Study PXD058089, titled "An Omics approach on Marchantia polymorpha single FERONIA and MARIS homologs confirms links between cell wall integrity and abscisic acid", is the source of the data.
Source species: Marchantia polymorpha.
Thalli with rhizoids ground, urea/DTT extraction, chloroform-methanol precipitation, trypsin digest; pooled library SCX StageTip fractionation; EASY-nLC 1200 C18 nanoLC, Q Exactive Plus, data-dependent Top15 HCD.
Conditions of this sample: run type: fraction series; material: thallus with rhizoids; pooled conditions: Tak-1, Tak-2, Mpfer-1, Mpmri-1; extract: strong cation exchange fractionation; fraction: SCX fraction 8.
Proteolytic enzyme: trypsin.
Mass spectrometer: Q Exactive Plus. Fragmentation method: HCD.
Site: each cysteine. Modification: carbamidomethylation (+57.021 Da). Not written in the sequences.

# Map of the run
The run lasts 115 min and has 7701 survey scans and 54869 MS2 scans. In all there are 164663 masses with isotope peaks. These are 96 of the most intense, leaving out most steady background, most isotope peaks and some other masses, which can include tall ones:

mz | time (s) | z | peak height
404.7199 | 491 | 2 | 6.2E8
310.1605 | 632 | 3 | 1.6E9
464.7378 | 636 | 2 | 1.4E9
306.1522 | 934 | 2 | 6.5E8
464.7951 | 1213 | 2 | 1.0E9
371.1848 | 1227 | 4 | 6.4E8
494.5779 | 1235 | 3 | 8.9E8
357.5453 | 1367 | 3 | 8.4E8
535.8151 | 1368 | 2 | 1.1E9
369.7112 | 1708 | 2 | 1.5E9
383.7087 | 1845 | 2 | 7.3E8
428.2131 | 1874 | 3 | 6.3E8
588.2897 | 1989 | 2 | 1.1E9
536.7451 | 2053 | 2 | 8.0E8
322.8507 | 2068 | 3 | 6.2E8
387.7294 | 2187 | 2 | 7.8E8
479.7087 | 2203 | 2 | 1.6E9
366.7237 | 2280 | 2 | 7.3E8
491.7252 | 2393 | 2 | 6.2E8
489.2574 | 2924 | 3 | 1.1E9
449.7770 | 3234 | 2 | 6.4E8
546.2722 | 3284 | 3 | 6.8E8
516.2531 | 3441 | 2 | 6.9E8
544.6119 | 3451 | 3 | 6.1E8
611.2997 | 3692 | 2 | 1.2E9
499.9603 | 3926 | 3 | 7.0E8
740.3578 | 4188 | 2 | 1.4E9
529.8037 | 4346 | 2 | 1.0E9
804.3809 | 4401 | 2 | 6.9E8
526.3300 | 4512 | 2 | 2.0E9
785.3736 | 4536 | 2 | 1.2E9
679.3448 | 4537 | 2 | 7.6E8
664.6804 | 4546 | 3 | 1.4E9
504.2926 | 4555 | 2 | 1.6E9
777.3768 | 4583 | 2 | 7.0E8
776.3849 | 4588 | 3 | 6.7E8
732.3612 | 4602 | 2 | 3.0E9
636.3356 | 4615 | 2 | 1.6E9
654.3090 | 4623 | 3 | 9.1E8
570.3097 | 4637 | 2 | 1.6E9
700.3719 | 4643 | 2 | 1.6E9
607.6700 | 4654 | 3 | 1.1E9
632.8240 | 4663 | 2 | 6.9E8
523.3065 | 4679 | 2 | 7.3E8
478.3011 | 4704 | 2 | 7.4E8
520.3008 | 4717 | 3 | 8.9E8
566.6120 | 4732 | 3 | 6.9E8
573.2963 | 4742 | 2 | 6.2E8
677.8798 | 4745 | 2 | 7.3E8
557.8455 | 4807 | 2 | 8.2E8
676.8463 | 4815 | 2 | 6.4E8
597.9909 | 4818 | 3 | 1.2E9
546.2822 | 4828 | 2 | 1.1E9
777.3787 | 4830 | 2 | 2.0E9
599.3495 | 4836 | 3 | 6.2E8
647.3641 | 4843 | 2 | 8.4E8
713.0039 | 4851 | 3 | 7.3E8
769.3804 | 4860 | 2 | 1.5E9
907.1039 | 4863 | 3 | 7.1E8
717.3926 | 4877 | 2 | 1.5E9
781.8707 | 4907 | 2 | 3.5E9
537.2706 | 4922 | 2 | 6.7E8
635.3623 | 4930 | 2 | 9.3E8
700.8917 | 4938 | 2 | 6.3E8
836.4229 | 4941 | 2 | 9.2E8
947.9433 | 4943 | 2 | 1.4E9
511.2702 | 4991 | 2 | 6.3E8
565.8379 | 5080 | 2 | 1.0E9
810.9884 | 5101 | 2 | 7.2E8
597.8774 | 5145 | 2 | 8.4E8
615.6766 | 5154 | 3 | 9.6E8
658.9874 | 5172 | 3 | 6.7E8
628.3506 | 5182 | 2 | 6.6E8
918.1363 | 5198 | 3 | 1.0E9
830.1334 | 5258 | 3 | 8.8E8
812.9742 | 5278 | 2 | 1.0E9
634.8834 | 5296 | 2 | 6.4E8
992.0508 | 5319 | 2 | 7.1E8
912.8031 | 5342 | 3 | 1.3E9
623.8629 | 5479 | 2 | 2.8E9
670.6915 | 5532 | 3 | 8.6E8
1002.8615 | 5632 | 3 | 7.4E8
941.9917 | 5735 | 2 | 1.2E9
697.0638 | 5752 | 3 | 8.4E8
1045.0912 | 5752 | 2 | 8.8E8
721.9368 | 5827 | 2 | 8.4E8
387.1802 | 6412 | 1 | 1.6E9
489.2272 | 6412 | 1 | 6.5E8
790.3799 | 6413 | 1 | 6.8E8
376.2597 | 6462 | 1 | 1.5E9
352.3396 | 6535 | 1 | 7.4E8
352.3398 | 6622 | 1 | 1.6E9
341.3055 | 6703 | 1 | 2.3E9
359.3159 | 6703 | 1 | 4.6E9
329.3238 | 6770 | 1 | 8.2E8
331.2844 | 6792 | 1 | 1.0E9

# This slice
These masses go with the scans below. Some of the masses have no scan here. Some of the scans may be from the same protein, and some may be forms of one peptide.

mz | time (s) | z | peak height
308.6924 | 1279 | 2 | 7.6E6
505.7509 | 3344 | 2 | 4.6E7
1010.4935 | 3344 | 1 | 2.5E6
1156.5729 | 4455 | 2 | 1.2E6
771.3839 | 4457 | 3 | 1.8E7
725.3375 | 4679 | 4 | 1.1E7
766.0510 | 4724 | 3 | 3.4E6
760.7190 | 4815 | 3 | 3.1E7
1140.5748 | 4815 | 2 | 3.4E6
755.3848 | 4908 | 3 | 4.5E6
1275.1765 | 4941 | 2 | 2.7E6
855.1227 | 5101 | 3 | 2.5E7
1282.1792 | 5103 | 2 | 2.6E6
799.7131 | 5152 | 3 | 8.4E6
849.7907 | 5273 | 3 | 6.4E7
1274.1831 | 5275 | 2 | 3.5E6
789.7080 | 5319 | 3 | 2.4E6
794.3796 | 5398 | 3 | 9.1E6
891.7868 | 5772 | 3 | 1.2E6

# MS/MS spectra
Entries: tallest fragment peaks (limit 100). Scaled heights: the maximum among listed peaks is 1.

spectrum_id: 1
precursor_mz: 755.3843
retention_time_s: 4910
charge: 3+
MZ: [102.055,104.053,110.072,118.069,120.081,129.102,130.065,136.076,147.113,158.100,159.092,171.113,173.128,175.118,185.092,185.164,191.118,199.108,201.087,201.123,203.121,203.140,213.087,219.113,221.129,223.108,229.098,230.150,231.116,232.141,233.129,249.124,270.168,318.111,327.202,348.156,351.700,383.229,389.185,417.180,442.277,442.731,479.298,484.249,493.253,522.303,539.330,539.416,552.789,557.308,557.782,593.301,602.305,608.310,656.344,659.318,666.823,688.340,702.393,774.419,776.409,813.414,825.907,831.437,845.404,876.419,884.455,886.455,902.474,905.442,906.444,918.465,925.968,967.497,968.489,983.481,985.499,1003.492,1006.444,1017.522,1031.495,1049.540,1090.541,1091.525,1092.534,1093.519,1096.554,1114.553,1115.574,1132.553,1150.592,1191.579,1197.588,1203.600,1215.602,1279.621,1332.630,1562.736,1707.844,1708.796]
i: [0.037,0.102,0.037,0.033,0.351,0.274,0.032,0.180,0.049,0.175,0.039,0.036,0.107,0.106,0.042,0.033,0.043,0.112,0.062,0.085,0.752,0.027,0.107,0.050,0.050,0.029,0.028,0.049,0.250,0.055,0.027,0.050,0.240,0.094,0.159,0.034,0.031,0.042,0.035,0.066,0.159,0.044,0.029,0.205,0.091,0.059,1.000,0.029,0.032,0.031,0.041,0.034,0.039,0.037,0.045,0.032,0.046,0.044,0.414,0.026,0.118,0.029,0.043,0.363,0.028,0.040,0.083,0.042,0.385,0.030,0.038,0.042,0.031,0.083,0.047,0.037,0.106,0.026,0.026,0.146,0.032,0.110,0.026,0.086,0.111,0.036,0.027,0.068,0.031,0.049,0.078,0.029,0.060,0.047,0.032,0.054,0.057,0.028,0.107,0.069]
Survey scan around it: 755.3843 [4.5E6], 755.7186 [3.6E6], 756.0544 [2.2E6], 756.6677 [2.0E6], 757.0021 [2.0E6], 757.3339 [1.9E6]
Top candidate: MVPTKPMTVETFAEYPPLGR
How sure: 99%
Marked peaks: 102.055 [imm. E]; 104.053 [imm. M]; 120.081 [imm. F]; 136.076 [imm. Y]; 171.113 [int(LG)]; 173.128 [int(TV-CO)]; 175.118 [y1]; 191.118 [int(FA-CO)]; 199.108 [int(PT)]; 201.087 [int(AE)]; 201.123 [int(TV)]; 203.121 [a2]; 219.113 [int(FA)]; 221.129 [int(TF-CO)]; 229.098 [int(PM)]; 230.150 [int(TK)]; 231.116 [b2]; 232.141 [y2]; 249.124 [int(TF)]; 270.168 [y5(2+)]; 327.202 [int(PTK)]; 348.156 [int(FAE)]; 351.700 [y6(2+)]; 442.277 [y4]; 442.731 [y8-H2O(2+)]; 522.303 [y5-NH3]; 539.330 [y5]; 557.308 [b5]; 557.782 [b10(2+)]; 608.310 [b11(2+)]; 656.344 [int(PTKPMT)]; 702.393 [y6]; 831.437 [y7]; 884.455 [y8-H2O]; 886.455 [b8]; 902.474 [y8]; 918.465 [y16(2+)]; 968.489 [b9-NH3]; 1017.522 [y18(2+)]; 1049.540 [y9]; 1096.554 [b10-H2O]; 1114.553 [b10]; 1150.592 [y10]; 1197.588 [b11-H2O]; 1215.602 [b11]; 1279.621 [y11]; 1707.844 [y15]; 1708.796 [b15-NH3]

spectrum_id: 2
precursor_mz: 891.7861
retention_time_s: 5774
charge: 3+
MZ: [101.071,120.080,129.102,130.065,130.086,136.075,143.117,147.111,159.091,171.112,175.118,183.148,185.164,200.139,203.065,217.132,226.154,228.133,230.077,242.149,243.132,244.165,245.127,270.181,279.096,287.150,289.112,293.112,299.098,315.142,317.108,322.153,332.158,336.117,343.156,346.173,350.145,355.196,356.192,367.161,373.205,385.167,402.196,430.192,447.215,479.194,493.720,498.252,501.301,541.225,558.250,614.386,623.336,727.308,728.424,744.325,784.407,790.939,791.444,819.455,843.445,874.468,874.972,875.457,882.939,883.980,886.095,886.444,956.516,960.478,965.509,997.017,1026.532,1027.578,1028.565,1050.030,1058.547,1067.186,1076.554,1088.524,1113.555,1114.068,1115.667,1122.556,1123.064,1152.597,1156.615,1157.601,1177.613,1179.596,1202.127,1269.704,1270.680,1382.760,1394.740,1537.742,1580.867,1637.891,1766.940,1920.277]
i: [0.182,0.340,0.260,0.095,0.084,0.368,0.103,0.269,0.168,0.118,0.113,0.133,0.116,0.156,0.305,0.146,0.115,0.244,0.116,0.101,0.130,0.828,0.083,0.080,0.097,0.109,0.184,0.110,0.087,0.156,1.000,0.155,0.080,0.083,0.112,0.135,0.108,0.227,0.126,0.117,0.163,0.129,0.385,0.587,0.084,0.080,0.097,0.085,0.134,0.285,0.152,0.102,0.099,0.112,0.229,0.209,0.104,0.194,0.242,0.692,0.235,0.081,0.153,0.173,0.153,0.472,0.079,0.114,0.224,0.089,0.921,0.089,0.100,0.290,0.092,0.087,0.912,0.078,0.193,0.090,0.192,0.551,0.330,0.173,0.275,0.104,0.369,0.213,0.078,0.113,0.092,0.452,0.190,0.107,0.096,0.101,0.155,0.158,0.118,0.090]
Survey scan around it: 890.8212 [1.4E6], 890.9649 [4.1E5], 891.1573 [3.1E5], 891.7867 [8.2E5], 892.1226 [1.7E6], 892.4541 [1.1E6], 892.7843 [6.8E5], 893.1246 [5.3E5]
Top candidate: SDNLQWYEGPTLLEALDNLKEPK
How sure: 99%
Marked peaks: 101.071 [imm. Q]; 129.102 [y1-H2O]; 130.086 [y1-NH3]; 136.075 [imm. Y]; 147.111 [y1]; 159.091 [imm. W]; 200.139 [int(NL-CO)]; 203.065 [b2]; 226.154 [y2-H2O]; 228.133 [int(NL)]; 230.077 [int(DN)]; 242.149 [y4-H2O(2+)]; 243.132 [int(LE)]; 244.165 [y2]; 287.150 [int(QW-CO)]; 289.112 [a3]; 293.112 [int(YE)]; 299.098 [b3-H2O]; 315.142 [int(QW)]; 317.108 [b3]; 322.153 [int(WY-CO)]; 343.156 [int(DNL)]; 350.145 [int(WY)]; 355.196 [y3-H2O]; 356.192 [int(NLQ)]; 373.205 [y3]; 385.167 [int(EGPT)]; 402.196 [a4]; 430.192 [b4]; 501.301 [y4]; 541.225 [b5-NH3]; 558.250 [b5]; 614.386 [y5]; 727.308 [b6-NH3]; 728.424 [y6]; 744.325 [b6]; 790.939 [y14(2+)]; 791.444 [y14(2+) M+1]; 819.455 [y15(2+)]; 843.445 [y7]; 874.972 [y16-H2O(2+)]; 875.457 [y16-NH3(2+)]; 883.980 [y16(2+)]; 886.095 [p-NH3(3+)]; 956.516 [y17-H2O(2+)]; 965.509 [y17(2+)]; 1027.578 [y9]; 1050.030 [y18-NH3(2+)]; 1058.547 [y18(2+)]; 1113.555 [y19-H2O(2+)]; 1114.068 [y19-NH3(2+)]; 1156.615 [y10]; 1269.704 [y11]; 1580.867 [y14]; 1637.891 [y15]; 1766.940 [y16]

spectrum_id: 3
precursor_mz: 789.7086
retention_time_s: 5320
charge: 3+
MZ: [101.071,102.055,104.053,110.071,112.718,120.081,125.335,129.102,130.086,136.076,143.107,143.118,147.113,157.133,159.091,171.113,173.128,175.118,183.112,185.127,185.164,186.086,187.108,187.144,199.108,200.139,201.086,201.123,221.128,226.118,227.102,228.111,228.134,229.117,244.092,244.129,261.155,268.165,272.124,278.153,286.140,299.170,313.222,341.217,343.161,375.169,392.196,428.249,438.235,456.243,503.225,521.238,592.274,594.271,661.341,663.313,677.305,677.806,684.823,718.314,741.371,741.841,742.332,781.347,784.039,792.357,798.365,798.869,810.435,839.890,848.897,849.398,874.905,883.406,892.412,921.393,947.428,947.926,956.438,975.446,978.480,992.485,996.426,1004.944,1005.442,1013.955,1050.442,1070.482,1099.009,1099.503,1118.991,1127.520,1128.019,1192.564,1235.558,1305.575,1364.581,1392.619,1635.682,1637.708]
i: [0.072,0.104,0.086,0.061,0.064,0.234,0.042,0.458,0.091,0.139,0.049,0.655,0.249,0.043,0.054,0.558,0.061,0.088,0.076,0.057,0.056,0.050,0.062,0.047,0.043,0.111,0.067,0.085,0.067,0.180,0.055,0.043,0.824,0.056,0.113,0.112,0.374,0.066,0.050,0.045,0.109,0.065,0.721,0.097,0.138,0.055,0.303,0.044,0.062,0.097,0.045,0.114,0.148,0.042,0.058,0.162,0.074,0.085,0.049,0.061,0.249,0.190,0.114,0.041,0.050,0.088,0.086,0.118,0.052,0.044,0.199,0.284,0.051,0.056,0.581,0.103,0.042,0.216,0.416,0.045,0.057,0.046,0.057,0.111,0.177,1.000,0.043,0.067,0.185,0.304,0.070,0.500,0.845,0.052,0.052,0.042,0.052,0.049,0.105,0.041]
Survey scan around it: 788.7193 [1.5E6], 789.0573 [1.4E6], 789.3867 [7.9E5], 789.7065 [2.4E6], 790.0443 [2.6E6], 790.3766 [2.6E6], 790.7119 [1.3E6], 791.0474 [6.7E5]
Top candidate: LGGIDQSTIERFEEEAAEMNK
How sure: 99%
Marked peaks: 101.071 [imm. Q]; 102.055 [imm. E]; 104.053 [imm. M]; 120.081 [imm. F]; 129.102 [y1-H2O]; 130.086 [y1-NH3]; 143.118 [a2]; 147.113 [y1]; 171.113 [b2]; 200.139 [a3]; 201.086 [int(EA)]; 201.123 [int(ID-CO)]; 228.134 [b3]; 229.117 [int(ID)]; 244.092 [int(DQ)]; 244.129 [y2-NH3]; 261.155 [y2]; 272.124 [int(EAA)]; 286.140 [int(GID)]; 313.222 [a4]; 341.217 [b4]; 343.161 [int(GGID)]; 375.169 [y3-NH3]; 392.196 [y3]; 428.249 [a5]; 438.235 [b5-H2O]; 456.243 [b5]; 503.225 [y4-H2O]; 521.238 [y4]; 592.274 [y5]; 663.313 [y6]; 677.305 [y11(2+)]; 677.806 [y11(2+) M+1]; 784.039 [p-NH3(3+)]; 792.357 [y7]; 798.365 [y13(2+)]; 798.869 [y13(2+) M+1]; 839.890 [y14-H2O(2+)]; 848.897 [y14(2+)]; 849.398 [y14(2+) M+1]; 883.406 [y15-H2O(2+)]; 892.412 [y15(2+)]; 921.393 [y8]; 947.428 [y16-H2O(2+)]; 947.926 [y16-NH3(2+)]; 956.438 [y16(2+)]; 1004.944 [y17-H2O(2+)]; 1005.442 [y17-NH3(2+)]; 1013.955 [y17(2+)]; 1050.442 [y9]; 1070.482 [y18(2+)]; 1099.009 [y19(2+)]; 1099.503 [y19(2+) M+1]; 1118.991 [y20-NH3(2+)]; 1127.520 [y20(2+)]; 1128.019 [y20(2+) M+1]

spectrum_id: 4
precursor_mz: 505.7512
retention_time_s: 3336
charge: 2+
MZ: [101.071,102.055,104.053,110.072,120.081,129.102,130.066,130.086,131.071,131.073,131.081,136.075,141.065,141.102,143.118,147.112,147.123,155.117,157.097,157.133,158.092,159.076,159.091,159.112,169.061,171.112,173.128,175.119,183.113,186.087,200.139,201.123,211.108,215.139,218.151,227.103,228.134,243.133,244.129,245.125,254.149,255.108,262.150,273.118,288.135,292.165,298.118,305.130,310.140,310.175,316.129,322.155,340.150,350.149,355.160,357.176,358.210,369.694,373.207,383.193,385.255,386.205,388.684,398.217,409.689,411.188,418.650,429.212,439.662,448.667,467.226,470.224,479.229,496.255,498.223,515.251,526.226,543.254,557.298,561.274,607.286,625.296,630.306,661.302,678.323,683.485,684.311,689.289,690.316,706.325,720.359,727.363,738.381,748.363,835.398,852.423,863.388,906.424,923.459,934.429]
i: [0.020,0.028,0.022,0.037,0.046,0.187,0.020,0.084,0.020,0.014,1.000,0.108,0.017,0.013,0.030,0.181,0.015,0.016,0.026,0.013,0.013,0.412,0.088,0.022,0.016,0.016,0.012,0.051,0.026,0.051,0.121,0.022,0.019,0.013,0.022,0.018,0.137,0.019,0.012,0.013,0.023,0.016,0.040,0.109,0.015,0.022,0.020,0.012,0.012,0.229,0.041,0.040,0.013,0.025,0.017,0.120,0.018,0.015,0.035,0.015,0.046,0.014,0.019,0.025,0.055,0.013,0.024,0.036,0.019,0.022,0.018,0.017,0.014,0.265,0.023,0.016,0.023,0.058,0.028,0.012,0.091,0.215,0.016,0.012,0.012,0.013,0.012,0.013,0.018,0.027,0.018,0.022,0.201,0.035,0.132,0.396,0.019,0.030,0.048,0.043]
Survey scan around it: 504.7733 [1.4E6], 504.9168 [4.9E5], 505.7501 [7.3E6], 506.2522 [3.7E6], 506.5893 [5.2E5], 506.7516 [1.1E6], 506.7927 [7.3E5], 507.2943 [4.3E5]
Top candidate: SANLEWYK
How sure: 99%
Marked peaks: 102.055 [imm. E]; 129.102 [y1-H2O]; 130.086 [y1-NH3]; 131.081 [a2]; 136.075 [imm. Y]; 141.065 [b2-H2O]; 147.112 [y1]; 158.092 [int(AN-CO)]; 159.076 [b2]; 159.091 [imm. W]; 186.087 [int(AN)]; 200.139 [int(NL-CO)]; 215.139 [int(LE-CO)]; 228.134 [int(NL)]; 243.133 [int(LE)]; 245.125 [a3]; 255.108 [b3-H2O]; 273.118 [b3]; 288.135 [int(EW-CO)]; 292.165 [y2-H2O]; 298.118 [int(EW-H2O)]; 310.175 [y2]; 316.129 [int(EW)]; 322.155 [int(WY-CO)]; 350.149 [int(WY)]; 357.176 [int(NLE)]; 358.210 [a4]; 369.694 [y5(2+)]; 386.205 [b4]; 429.212 [int(LEW)]; 479.229 [y3-NH3]; 496.255 [y3]; 498.223 [b5-NH3]; 543.254 [int(NLEW)]; 607.286 [y4-H2O]; 625.296 [y4]; 738.381 [y5]; 835.398 [y6-NH3]; 852.423 [y6]; 923.459 [y7]

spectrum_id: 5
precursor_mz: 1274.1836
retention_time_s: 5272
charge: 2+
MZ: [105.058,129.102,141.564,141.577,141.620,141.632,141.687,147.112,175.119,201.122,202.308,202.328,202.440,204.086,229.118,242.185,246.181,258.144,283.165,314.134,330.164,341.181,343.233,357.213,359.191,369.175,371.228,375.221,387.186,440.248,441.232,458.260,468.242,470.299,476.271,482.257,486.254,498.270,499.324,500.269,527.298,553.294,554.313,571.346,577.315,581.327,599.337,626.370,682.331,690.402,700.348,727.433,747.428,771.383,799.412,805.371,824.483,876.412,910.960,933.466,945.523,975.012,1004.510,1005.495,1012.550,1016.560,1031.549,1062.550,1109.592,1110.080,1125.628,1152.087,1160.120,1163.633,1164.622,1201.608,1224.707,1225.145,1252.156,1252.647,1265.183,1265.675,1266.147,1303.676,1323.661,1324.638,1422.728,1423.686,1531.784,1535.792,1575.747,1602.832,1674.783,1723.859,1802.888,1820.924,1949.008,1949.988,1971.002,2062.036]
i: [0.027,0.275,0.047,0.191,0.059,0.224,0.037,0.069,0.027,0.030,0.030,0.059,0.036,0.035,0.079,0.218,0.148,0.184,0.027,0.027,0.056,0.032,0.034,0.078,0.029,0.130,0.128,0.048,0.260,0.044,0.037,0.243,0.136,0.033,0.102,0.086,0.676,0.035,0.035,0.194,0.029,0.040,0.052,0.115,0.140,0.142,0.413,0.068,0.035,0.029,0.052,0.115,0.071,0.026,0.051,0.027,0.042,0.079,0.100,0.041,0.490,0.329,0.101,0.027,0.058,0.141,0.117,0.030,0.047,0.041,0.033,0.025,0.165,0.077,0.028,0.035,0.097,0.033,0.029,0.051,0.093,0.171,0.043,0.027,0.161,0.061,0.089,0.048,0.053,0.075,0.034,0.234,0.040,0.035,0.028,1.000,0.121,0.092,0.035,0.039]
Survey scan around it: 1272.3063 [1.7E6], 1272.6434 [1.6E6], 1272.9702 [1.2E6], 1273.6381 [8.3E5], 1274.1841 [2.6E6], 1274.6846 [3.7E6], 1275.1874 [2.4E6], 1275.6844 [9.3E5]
Top candidate: VETGVIKPGMLVCFAPTGLTTEVK
How sure: 99%
Marked peaks: 129.102 [y1-H2O]; 147.112 [y1]; 201.122 [a2]; 229.118 [b2]; 242.185 [int(IK)]; 246.181 [y2]; 258.144 [int(TGV)]; 330.164 [b3]; 357.213 [y3-H2O]; 359.191 [a4]; 369.175 [b4-H2O]; 371.228 [int(TGVI)]; 375.221 [y3]; 387.186 [b4]; 458.260 [y4-H2O]; 468.242 [b5-H2O]; 476.271 [y4]; 486.254 [b5]; 498.270 [int(PGMLV)]; 571.346 [a6]; 577.315 [y5]; 581.327 [b6-H2O]; 599.337 [b6]; 690.402 [y6]; 727.433 [b7]; 747.428 [y7]; 824.483 [b8]; 910.960 [y17(2+)]; 945.523 [y9]; 975.012 [y18(2+)]; 1012.550 [b10]; 1016.560 [y10]; 1031.549 [y19(2+)]; 1109.592 [y21(2+)]; 1125.628 [b11]; 1160.120 [y22(2+)]; 1163.633 [y11]; 1224.707 [b12]; 1265.183 [p-H2O(2+)]; 1265.675 [p-NH3(2+)]; 1323.661 [y12]; 1422.728 [y13]; 1531.784 [b14]; 1535.792 [y14]; 1602.832 [b15]; 1723.859 [y16]; 1802.888 [y17-H2O]; 1820.924 [y17]; 1949.008 [y18]

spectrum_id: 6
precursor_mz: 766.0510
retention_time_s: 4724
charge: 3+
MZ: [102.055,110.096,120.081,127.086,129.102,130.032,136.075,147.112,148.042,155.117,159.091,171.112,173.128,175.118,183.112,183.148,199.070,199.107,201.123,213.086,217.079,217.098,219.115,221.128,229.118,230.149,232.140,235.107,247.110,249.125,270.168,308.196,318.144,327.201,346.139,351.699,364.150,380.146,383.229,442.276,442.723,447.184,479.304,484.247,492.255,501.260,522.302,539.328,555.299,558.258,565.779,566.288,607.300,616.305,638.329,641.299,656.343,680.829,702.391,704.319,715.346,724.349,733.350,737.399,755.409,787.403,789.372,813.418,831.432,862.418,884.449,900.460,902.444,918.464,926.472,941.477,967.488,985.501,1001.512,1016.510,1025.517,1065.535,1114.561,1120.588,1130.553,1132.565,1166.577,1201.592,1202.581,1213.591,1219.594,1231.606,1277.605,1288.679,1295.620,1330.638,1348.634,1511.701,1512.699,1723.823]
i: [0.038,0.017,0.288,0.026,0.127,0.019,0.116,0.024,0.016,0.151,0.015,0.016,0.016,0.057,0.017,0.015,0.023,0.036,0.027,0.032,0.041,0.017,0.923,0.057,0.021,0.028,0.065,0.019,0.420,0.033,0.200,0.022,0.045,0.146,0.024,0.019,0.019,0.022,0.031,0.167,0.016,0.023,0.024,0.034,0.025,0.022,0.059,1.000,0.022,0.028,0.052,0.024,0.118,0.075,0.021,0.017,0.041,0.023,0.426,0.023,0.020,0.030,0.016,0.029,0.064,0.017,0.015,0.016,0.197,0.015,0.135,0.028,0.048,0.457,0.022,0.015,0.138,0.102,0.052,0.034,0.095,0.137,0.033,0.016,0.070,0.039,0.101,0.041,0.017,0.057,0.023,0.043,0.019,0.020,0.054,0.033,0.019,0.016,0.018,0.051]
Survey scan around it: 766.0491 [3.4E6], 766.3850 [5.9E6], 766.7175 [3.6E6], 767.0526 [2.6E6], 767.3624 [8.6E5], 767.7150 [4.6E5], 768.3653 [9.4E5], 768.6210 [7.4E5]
Top candidate: M(ox)VPTKPMTVETFSEYPPLGR
How sure: 99%
Marked peaks: 102.055 [imm. E]; 120.081 [imm. F]; 136.075 [imm. Y]; 171.112 [int(LG)]; 173.128 [int(TV-CO)]; 175.118 [y1]; 183.112 [b2-CH4SO]; 199.070 [int(SE-H2O)]; 199.107 [int(PT)]; 201.123 [int(TV)]; 217.079 [int(SE)]; 217.098 [int(FS-H2O)]; 219.115 [a2]; 221.128 [int(TF-CO)]; 229.118 [int(VE)]; 230.149 [int(TK)]; 232.140 [y2]; 235.107 [int(FS)]; 247.110 [b2]; 249.125 [int(TF)]; 270.168 [y5(2+)]; 308.196 [int(PPL)]; 327.201 [int(PTK)]; 346.139 [int(FSE-H2O)]; 351.699 [y6(2+)]; 364.150 [int(FSE)]; 380.146 [int(SEY)]; 442.276 [y4]; 442.723 [b8-H2O(2+)]; 492.255 [b9-H2O(2+)]; 501.260 [b9(2+)]; 522.302 [y5-NH3]; 539.328 [y5]; 555.299 [b5-H2O]; 558.258 [int(PMTVE)]; 565.779 [b10(2+)]; 607.300 [b11-H2O(2+)]; 616.305 [b11(2+)]; 656.343 [int(PTKPMT)]; 680.829 [b12-H2O(2+)]; 702.391 [y6]; 724.349 [b13-H2O(2+)]; 733.350 [b13(2+)]; 737.399 [b7-CH4SO]; 813.418 [y7-H2O]; 831.432 [y7]; 862.418 [y15(2+)]; 900.460 [y8-H2O]; 902.444 [b8]; 918.464 [y8]; 926.472 [y16(2+)]; 1001.512 [b9]; 1016.510 [y18-H2O(2+)]; 1025.517 [y18(2+)]; 1065.535 [y9]; 1130.553 [b10]; 1166.577 [y10]; 1213.591 [b11-H2O]; 1231.606 [b11]; 1277.605 [y11-H2O]; 1295.620 [y11]; 1723.823 [y15]

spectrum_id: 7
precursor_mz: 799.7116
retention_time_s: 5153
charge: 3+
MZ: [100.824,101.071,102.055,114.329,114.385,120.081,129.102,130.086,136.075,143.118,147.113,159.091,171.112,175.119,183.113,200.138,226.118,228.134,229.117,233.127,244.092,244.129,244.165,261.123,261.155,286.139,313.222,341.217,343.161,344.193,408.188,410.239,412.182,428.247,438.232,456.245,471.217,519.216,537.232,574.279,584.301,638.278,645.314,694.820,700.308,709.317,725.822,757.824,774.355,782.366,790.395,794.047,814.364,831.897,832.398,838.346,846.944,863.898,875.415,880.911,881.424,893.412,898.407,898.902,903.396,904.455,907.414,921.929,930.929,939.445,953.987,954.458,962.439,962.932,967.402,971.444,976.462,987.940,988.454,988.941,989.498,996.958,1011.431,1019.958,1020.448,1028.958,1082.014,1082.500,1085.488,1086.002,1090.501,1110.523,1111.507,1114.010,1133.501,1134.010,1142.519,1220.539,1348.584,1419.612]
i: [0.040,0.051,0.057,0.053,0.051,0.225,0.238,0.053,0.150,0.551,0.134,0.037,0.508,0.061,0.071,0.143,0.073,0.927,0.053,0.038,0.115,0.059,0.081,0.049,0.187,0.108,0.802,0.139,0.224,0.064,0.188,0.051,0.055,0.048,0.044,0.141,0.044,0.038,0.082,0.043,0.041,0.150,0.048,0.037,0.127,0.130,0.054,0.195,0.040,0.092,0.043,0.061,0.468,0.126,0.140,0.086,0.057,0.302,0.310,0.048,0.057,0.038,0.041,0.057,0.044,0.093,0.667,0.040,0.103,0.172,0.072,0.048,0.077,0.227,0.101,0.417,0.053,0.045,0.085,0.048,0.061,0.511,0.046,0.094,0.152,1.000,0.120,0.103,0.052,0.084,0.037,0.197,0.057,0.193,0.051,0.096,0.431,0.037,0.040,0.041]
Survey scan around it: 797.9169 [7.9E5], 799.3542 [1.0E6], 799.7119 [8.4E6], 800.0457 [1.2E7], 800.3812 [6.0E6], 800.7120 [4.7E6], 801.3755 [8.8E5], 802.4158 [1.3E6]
Top candidate: LGGIDQSVIDRFEEEATEM(ox)NK
How sure: 99%
Marked peaks: 101.071 [imm. Q]; 102.055 [imm. E]; 120.081 [imm. F]; 129.102 [y1-H2O]; 130.086 [y1-NH3]; 143.118 [a2]; 147.113 [y1]; 171.112 [b2]; 200.138 [a3]; 228.134 [b3]; 229.117 [int(ID)]; 244.092 [int(DQ)]; 244.129 [y2-NH3]; 261.155 [y2]; 286.139 [int(GID)]; 313.222 [a4]; 341.217 [b4]; 343.161 [int(GGID)]; 344.193 [y3-CH4SO]; 408.188 [y3]; 428.247 [a5]; 438.232 [b5-H2O]; 456.245 [b5]; 519.216 [y4-H2O]; 537.232 [y4]; 574.279 [y5-CH4SO]; 584.301 [b6]; 638.278 [y5]; 645.314 [y6-CH4SO]; 700.308 [y11(2+)]; 709.317 [y6]; 725.822 [y12-CH4SO(2+)]; 757.824 [y12(2+)]; 774.355 [y7-CH4SO]; 782.366 [y13-CH4SO(2+)]; 814.364 [y13(2+)]; 831.897 [y14-CH4SO(2+)]; 832.398 [y14-CH4SO(2+) M+1]; 863.898 [y14(2+)]; 875.415 [y15-CH4SO(2+)]; 898.407 [y15-H2O(2+)]; 898.902 [y15-NH3(2+)]; 903.396 [y8-CH4SO]; 907.414 [y15(2+)]; 939.445 [y16-CH4SO(2+)]; 962.439 [y16-H2O(2+)]; 962.932 [y16-NH3(2+)]; 967.402 [y8]; 971.444 [y16(2+)]; 996.958 [y17-CH4SO(2+)]; 1019.958 [y17-H2O(2+)]; 1020.448 [y17-NH3(2+)]; 1028.958 [y17(2+)]; 1082.014 [y19-CH4SO(2+)]; 1085.488 [y18(2+)]; 1110.523 [y20-CH4SO(2+)]; 1114.010 [y19(2+)]; 1134.010 [y20-NH3(2+)]; 1142.519 [y20(2+)]

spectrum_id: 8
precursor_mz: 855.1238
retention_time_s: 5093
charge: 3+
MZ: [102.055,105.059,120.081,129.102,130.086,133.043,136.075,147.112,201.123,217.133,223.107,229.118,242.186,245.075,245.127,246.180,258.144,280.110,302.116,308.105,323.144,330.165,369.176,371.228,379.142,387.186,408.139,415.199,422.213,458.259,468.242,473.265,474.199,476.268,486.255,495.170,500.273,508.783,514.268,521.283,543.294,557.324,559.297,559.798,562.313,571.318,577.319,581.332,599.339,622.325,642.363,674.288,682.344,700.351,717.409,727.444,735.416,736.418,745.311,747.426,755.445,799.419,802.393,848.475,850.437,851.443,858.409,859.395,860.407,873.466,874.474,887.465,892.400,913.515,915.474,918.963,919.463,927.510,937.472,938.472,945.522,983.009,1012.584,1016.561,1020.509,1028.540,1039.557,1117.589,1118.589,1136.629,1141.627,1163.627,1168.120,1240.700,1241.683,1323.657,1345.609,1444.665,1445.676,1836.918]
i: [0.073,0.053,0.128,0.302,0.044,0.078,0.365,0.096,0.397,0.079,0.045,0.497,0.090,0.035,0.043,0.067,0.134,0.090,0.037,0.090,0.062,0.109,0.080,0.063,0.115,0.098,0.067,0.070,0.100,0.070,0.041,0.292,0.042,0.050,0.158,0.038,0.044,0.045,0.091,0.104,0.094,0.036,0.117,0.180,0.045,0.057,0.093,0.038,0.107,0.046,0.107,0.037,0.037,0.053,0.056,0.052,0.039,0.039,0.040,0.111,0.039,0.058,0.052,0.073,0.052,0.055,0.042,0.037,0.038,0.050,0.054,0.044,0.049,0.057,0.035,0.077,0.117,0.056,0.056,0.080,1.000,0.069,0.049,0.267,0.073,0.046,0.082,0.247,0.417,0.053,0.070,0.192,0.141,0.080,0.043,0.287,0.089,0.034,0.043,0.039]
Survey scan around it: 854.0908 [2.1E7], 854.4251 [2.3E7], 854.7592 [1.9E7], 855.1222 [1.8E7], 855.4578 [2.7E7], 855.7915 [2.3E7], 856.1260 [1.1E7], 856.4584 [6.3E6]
Against scan 5, the neutral mass is about 16.00 Da heavier. The peaks in common include that scan's y2, y4, y5, y7, y9, y10, y11 and y12. Moved by the same mass, divided by the ion's charge: that scan's b10 to 1028.540, b11 to 1141.627, b12 to 1240.700, y17 to 1836.918, y17(2+) to 918.963.
Top candidate: VETGVIKPGM(ox)LVCFAPTGLTTEVK
How sure: 99%
Marked peaks: 102.055 [imm. E]; 120.081 [imm. F]; 129.102 [y1-H2O]; 130.086 [y1-NH3]; 133.043 [imm. C(cam)]; 147.112 [y1]; 201.123 [a2]; 229.118 [b2]; 242.186 [int(IK)]; 246.180 [y2]; 258.144 [int(TGV)]; 280.110 [int(CF-CO)]; 302.116 [int(PGM(ox))]; 308.105 [int(CF)]; 330.165 [b3]; 369.176 [b4-H2O]; 371.228 [int(TGVI)]; 379.142 [int(CFA)]; 387.186 [b4]; 415.199 [int(PGM(ox)L)]; 458.259 [y4-H2O]; 468.242 [b5-H2O]; 473.265 [y9(2+)]; 476.268 [y4]; 486.255 [b5]; 500.273 [y10-NH3(2+)]; 508.783 [y10(2+)]; 514.268 [int(PGM(ox)LV)]; 562.313 [b11-H2O(2+)]; 571.318 [b11(2+)]; 577.319 [y5]; 581.332 [b6-H2O]; 599.339 [b6]; 747.426 [y7]; 848.475 [y8]; 918.963 [y17(2+)]; 919.463 [y17(2+) M+1]; 927.510 [y9-H2O]; 937.472 [b18(2+)]; 945.522 [y9]; 983.009 [y18(2+)]; 1016.561 [y10]; 1028.540 [b10]; 1039.557 [y19(2+)]; 1117.589 [y21(2+)]; 1141.627 [b11]; 1163.627 [y11]; 1168.120 [y22(2+)]; 1240.700 [b12]; 1323.657 [y12]; 1836.918 [y17]

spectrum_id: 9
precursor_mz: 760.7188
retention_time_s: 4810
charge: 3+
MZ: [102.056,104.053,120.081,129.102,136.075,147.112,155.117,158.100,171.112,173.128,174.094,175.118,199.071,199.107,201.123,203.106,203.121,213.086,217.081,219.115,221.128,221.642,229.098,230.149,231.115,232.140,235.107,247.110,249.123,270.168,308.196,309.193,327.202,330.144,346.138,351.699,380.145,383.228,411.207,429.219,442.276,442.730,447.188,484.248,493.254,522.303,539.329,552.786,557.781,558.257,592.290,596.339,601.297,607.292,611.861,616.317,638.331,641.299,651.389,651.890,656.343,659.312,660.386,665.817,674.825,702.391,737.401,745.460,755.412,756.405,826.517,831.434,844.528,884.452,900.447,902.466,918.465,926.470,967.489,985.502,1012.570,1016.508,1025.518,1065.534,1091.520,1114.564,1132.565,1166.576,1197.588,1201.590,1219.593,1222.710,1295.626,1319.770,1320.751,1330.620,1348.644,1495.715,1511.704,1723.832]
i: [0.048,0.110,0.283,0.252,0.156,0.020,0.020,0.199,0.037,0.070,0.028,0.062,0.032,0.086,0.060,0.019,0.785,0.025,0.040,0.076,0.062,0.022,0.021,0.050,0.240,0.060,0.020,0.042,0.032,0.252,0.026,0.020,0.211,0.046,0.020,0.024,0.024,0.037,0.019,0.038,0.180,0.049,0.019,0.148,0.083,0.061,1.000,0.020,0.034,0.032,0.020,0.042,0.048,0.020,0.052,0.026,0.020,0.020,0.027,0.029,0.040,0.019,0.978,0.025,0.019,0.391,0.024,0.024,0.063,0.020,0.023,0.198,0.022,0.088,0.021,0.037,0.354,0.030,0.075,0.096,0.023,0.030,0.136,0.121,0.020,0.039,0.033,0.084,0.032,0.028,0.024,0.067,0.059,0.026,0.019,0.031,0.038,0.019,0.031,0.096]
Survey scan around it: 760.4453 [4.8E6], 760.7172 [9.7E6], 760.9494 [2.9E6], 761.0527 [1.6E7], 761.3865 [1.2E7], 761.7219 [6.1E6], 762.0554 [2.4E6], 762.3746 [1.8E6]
Compared with scan 6, this peptide measures about 16.00 Da lighter. Recurring here: that scan's y7, y8, y9, y10, y11, y15, y16(2+) and y18(2+). Shifted by that mass, divided by the ion's charge: scan 6's b2 to 231.115, b10 to 1114.564, b10(2+) to 557.781.
Top candidate: MVPTKPMTVETFSEYPPLGR
How sure: 95%
Marked peaks: 102.056 [imm. E]; 104.053 [imm. M]; 120.081 [imm. F]; 136.075 [imm. Y]; 171.112 [int(LG)]; 173.128 [int(TV-CO)]; 175.118 [y1]; 199.071 [int(SE-H2O)]; 199.107 [int(PT)]; 201.123 [int(TV)]; 203.121 [a2]; 217.081 [int(SE)]; 221.128 [int(TF-CO)]; 221.642 [y4(2+)]; 229.098 [int(PM)]; 230.149 [int(TK)]; 231.115 [b2]; 232.140 [y2]; 235.107 [int(FS)]; 249.123 [int(TF)]; 270.168 [y5(2+)]; 308.196 [int(PPL)]; 309.193 [int(PTK-H2O)]; 327.202 [int(PTK)]; 351.699 [y6(2+)]; 380.145 [int(SEY)]; 411.207 [b4-H2O]; 429.219 [b4]; 442.276 [y4]; 522.303 [y5-NH3]; 539.329 [y5]; 557.781 [b10(2+)]; 558.257 [int(PMTVE)]; 656.343 [int(PTKPMT)]; 702.391 [y6]; 831.434 [y7]; 900.447 [y8-H2O]; 918.465 [y8]; 926.470 [y16(2+)]; 1025.518 [y18(2+)]; 1065.534 [y9]; 1114.564 [b10]; 1166.576 [y10]; 1197.588 [b11-H2O]; 1295.626 [y11]; 1723.832 [y15]

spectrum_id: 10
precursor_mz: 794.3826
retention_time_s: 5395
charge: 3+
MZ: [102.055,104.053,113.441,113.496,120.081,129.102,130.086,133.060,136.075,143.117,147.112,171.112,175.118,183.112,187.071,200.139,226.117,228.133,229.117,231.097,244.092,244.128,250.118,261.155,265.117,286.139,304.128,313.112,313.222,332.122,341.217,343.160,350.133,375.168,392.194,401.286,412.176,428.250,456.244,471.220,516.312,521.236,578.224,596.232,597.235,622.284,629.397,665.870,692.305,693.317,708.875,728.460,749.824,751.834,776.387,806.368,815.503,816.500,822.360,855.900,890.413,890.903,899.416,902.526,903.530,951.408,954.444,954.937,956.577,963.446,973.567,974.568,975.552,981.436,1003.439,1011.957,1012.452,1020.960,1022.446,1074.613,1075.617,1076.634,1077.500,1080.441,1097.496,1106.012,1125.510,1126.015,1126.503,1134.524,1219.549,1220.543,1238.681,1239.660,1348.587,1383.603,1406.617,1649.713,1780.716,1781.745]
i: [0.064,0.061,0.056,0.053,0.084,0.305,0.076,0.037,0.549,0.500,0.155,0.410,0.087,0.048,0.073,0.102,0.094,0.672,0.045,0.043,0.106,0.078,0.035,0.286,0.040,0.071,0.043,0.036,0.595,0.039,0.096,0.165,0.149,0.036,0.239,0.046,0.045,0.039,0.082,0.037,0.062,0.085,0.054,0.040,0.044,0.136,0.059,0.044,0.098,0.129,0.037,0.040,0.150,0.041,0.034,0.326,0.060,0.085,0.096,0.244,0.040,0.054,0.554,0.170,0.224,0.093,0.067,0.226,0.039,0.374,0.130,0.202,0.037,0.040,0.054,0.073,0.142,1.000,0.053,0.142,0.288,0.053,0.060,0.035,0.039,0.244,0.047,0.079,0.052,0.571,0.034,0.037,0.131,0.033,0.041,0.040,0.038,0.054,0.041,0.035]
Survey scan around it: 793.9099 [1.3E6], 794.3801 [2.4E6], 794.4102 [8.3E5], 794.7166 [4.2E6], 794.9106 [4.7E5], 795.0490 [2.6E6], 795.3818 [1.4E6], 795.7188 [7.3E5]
Compared with scan 7, the neutral mass is about 15.99 Da lighter. The peaks in common include that scan's b2, b3, b4, b5, y1 and y2. Moved by the same mass: that scan's y3 to 392.194, y4 to 521.236, y5 to 622.284, y6 to 693.317, y8 to 951.408.
Top candidate: LGGIDQSVIDRFEEEATEMNK
How sure: 99%
Marked peaks: 102.055 [imm. E]; 104.053 [imm. M]; 120.081 [imm. F]; 129.102 [y1-H2O]; 130.086 [y1-NH3]; 143.117 [a2]; 147.112 [y1]; 171.112 [b2]; 200.139 [a3]; 228.133 [b3]; 229.117 [int(ID)]; 231.097 [int(TE)]; 244.092 [int(DQ)]; 244.128 [y2-NH3]; 261.155 [y2]; 286.139 [int(GID)]; 313.222 [a4]; 341.217 [b4]; 343.160 [int(GGID)]; 375.168 [y3-NH3]; 392.194 [y3]; 428.250 [a5]; 456.244 [b5]; 521.236 [y4]; 622.284 [y5]; 692.305 [y11(2+)]; 693.317 [y6]; 749.824 [y12(2+)]; 806.368 [y13(2+)]; 822.360 [y7]; 855.900 [y14(2+)]; 890.413 [y15-H2O(2+)]; 890.903 [y15-NH3(2+)]; 899.416 [y15(2+)]; 951.408 [y8]; 954.444 [y16-H2O(2+)]; 954.937 [y16-NH3(2+)]; 963.446 [y16(2+)]; 1011.957 [y17-H2O(2+)]; 1012.452 [y17-NH3(2+)]; 1020.960 [y17(2+)]; 1077.500 [y18(2+)]; 1080.441 [y9]; 1097.496 [y19-NH3(2+)]; 1106.012 [y19(2+)]; 1125.510 [y20-H2O(2+)]; 1126.015 [y20-NH3(2+)]; 1134.524 [y20(2+)]; 1383.603 [y11]

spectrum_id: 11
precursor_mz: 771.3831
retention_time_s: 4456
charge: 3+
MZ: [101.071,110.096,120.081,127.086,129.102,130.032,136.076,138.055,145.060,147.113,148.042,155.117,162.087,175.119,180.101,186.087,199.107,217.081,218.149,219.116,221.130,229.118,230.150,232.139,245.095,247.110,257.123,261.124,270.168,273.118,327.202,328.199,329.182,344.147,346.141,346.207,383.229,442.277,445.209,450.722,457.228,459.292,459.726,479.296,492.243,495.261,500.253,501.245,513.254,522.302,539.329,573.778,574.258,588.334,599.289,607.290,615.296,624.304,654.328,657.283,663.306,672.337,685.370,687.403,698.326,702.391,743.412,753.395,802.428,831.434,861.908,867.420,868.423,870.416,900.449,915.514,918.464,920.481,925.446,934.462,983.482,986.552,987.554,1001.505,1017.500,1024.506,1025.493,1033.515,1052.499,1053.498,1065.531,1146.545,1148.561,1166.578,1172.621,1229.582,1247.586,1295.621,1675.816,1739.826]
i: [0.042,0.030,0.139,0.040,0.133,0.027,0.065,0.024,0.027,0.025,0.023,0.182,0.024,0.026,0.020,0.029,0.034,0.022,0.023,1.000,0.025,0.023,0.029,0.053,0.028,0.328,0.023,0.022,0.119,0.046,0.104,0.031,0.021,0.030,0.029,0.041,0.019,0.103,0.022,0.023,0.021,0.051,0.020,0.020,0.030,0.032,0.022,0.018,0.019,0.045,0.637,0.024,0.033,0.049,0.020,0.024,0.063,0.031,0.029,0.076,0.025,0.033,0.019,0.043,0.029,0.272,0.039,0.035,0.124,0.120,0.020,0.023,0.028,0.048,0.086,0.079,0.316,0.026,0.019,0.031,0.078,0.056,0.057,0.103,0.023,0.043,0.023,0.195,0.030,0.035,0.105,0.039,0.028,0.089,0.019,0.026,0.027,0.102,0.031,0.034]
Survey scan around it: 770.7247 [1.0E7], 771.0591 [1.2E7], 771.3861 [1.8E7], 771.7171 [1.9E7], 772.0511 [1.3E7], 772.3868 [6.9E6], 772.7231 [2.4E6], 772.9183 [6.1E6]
Compared with scan 6, this peptide measures about 16.00 Da heavier. Shared peaks include that scan's y5, y5(2+), y6, y7, y8, y9, y10 and y11. Shifted by that mass, divided by the ion's charge: that scan's b9 to 1017.500, b10 to 1146.545, b10(2+) to 573.778, b11 to 1247.586, b11(2+) to 624.304.
Top candidate: M(ox)VPTKPM(ox)TVETFSEYPPLGR
How sure: 99%
Marked peaks: 120.081 [imm. F]; 136.076 [imm. Y]; 175.119 [y1]; 199.107 [int(PT)]; 217.081 [int(SE)]; 219.116 [a2]; 229.118 [int(VE)]; 230.150 [int(TK)]; 232.139 [y2]; 245.095 [int(PM(ox))]; 247.110 [b2]; 261.124 [int(YP)]; 270.168 [y5(2+)]; 327.202 [int(PTK)]; 328.199 [y3-NH3]; 346.141 [int(PM(ox)T)]; 442.277 [y4]; 445.209 [b4]; 450.722 [b8-H2O(2+)]; 459.726 [b8(2+)]; 500.253 [b9-H2O(2+)]; 522.302 [y5-NH3]; 539.329 [y5]; 573.778 [b10(2+)]; 615.296 [b11-H2O(2+)]; 624.304 [b11(2+)]; 672.337 [int(PTKPM(ox)T)]; 685.370 [y6-NH3]; 702.391 [y6]; 753.395 [b7-CH4SO]; 831.434 [y7]; 861.908 [y15-NH3(2+)]; 870.416 [y15(2+)]; 918.464 [y8]; 934.462 [y16(2+)]; 1017.500 [b9]; 1024.506 [y18-H2O(2+)]; 1033.515 [y18(2+)]; 1065.531 [y9]; 1146.545 [b10]; 1148.561 [y10-H2O]; 1166.578 [y10]; 1229.582 [b11-H2O]; 1247.586 [b11]; 1295.621 [y11]; 1675.816 [y15-CH4SO]; 1739.826 [y15]

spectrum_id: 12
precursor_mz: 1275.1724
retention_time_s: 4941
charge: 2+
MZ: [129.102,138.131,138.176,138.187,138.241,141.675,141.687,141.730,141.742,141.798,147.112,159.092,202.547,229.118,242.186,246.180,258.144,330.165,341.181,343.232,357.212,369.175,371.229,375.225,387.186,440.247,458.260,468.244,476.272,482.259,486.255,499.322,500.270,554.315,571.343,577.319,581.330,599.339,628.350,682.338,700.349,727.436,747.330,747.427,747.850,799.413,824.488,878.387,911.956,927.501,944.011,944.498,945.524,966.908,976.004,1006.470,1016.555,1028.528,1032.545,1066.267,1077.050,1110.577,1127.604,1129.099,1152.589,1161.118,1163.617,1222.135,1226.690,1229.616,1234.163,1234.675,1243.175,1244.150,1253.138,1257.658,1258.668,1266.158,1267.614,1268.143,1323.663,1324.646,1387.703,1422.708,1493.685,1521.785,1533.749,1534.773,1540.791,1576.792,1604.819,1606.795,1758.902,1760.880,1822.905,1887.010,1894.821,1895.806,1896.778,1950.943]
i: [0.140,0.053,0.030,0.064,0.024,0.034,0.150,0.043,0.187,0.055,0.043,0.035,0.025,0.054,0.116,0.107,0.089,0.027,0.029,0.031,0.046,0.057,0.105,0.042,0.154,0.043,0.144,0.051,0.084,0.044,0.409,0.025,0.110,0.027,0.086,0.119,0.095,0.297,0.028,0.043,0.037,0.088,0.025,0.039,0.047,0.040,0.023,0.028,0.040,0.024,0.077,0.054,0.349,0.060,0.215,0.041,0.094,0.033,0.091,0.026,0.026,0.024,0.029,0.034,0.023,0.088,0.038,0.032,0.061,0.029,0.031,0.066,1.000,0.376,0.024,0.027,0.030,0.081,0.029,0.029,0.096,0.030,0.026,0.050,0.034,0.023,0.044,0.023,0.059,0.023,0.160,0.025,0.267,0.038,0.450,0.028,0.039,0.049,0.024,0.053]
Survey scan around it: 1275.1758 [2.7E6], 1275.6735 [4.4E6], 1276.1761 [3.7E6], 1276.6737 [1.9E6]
Top candidate: VETGVIKPGM(ox)VVCFAPTGLTTEVK
How sure: 99%
Marked peaks: 129.102 [y1-H2O]; 147.112 [y1]; 229.118 [b2]; 242.186 [int(IK)]; 246.180 [y2]; 258.144 [int(TGV)]; 330.165 [b3]; 357.212 [y3-H2O]; 369.175 [b4-H2O]; 371.229 [int(TGVI)]; 375.225 [y3]; 387.186 [b4]; 458.260 [y4-H2O]; 468.244 [b5-H2O]; 476.272 [y4]; 486.255 [b5]; 571.343 [a6]; 577.319 [y5]; 581.330 [b6-H2O]; 599.339 [b6]; 727.436 [b7]; 747.427 [y7]; 824.488 [b8]; 911.956 [y17(2+)]; 927.501 [y9-H2O]; 945.524 [y9]; 976.004 [y18(2+)]; 1016.555 [y10]; 1028.528 [b10]; 1032.545 [y19(2+)]; 1110.577 [y21(2+)]; 1127.604 [b11]; 1152.589 [b22(2+)]; 1161.118 [y22(2+)]; 1163.617 [y11]; 1226.690 [b12]; 1243.175 [p-CH4SO(2+)]; 1266.158 [p-H2O(2+)]; 1323.663 [y12]; 1422.708 [y13]; 1521.785 [y14]; 1604.819 [b15]; 1758.902 [y17-CH4SO]; 1822.905 [y17]; 1887.010 [y18-CH4SO]

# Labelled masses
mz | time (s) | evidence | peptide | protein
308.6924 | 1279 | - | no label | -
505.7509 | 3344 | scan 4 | SANLEWYK | a variant or close relative of Elongation factor 1-alpha (A0A176VWX1)
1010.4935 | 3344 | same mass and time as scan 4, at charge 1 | SANLEWYK | a variant or close relative of Elongation factor 1-alpha (A0A176VWX1)
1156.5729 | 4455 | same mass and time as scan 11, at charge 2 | M(ox)VPTKPM(ox)TVETFSEYPPLGR | a variant or close relative of Elongation factor 1-alpha (A0A176VWX1)
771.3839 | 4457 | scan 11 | M(ox)VPTKPM(ox)TVETFSEYPPLGR | a variant or close relative of Elongation factor 1-alpha (A0A176VWX1)
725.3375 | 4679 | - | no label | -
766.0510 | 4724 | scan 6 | M(ox)VPTKPMTVETFSEYPPLGR | a variant or close relative of Elongation factor 1-alpha (A0A176VWX1)
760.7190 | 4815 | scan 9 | MVPTKPMTVETFSEYPPLGR | a variant or close relative of Elongation factor 1-alpha (A0A176VWX1)
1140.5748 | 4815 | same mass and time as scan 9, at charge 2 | MVPTKPMTVETFSEYPPLGR | a variant or close relative of Elongation factor 1-alpha (A0A176VWX1)
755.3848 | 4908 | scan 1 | MVPTKPMTVETFAEYPPLGR | a variant or close relative of Elongation factor 1-alpha (A0A176VWX1)
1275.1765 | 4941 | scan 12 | VETGVIKPGM(ox)VVCFAPTGLTTEVK | a variant or close relative of Elongation factor 1-alpha (A0A176VWX1)
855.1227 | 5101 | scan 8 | VETGVIKPGM(ox)LVCFAPTGLTTEVK | a variant or close relative of Elongation factor 1-alpha (A0A176VWX1)
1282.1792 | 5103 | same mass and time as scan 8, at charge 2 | VETGVIKPGM(ox)LVCFAPTGLTTEVK | a variant or close relative of Elongation factor 1-alpha (A0A176VWX1)
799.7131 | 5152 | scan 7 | LGGIDQSVIDRFEEEATEM(ox)NK | a variant or close relative of Elongation factor 1-alpha (A0A176VWX1)
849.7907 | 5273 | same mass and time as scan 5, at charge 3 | VETGVIKPGMLVCFAPTGLTTEVK | a variant or close relative of Elongation factor 1-alpha (A0A176VWX1)
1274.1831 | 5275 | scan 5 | VETGVIKPGMLVCFAPTGLTTEVK | a variant or close relative of Elongation factor 1-alpha (A0A176VWX1)
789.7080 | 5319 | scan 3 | LGGIDQSTIERFEEEAAEMNK | a variant or close relative of Elongation factor 1-alpha (A0A176VWX1)
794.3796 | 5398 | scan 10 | LGGIDQSVIDRFEEEATEMNK | a variant or close relative of Elongation factor 1-alpha (A0A176VWX1)
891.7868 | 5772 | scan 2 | SDNLQWYEGPTLLEALDNLKEPK | a variant or close relative of Elongation factor 1-alpha (A0A176VWX1)

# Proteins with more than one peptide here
- Scans 1, 2, 3, 4, 5, 6, 7, 8, 9, 10, 11 and 12: 8 peptides of Elongation factor 1-alpha (AXG93_4620s1140, A0A176VWX1) or of its close relatives.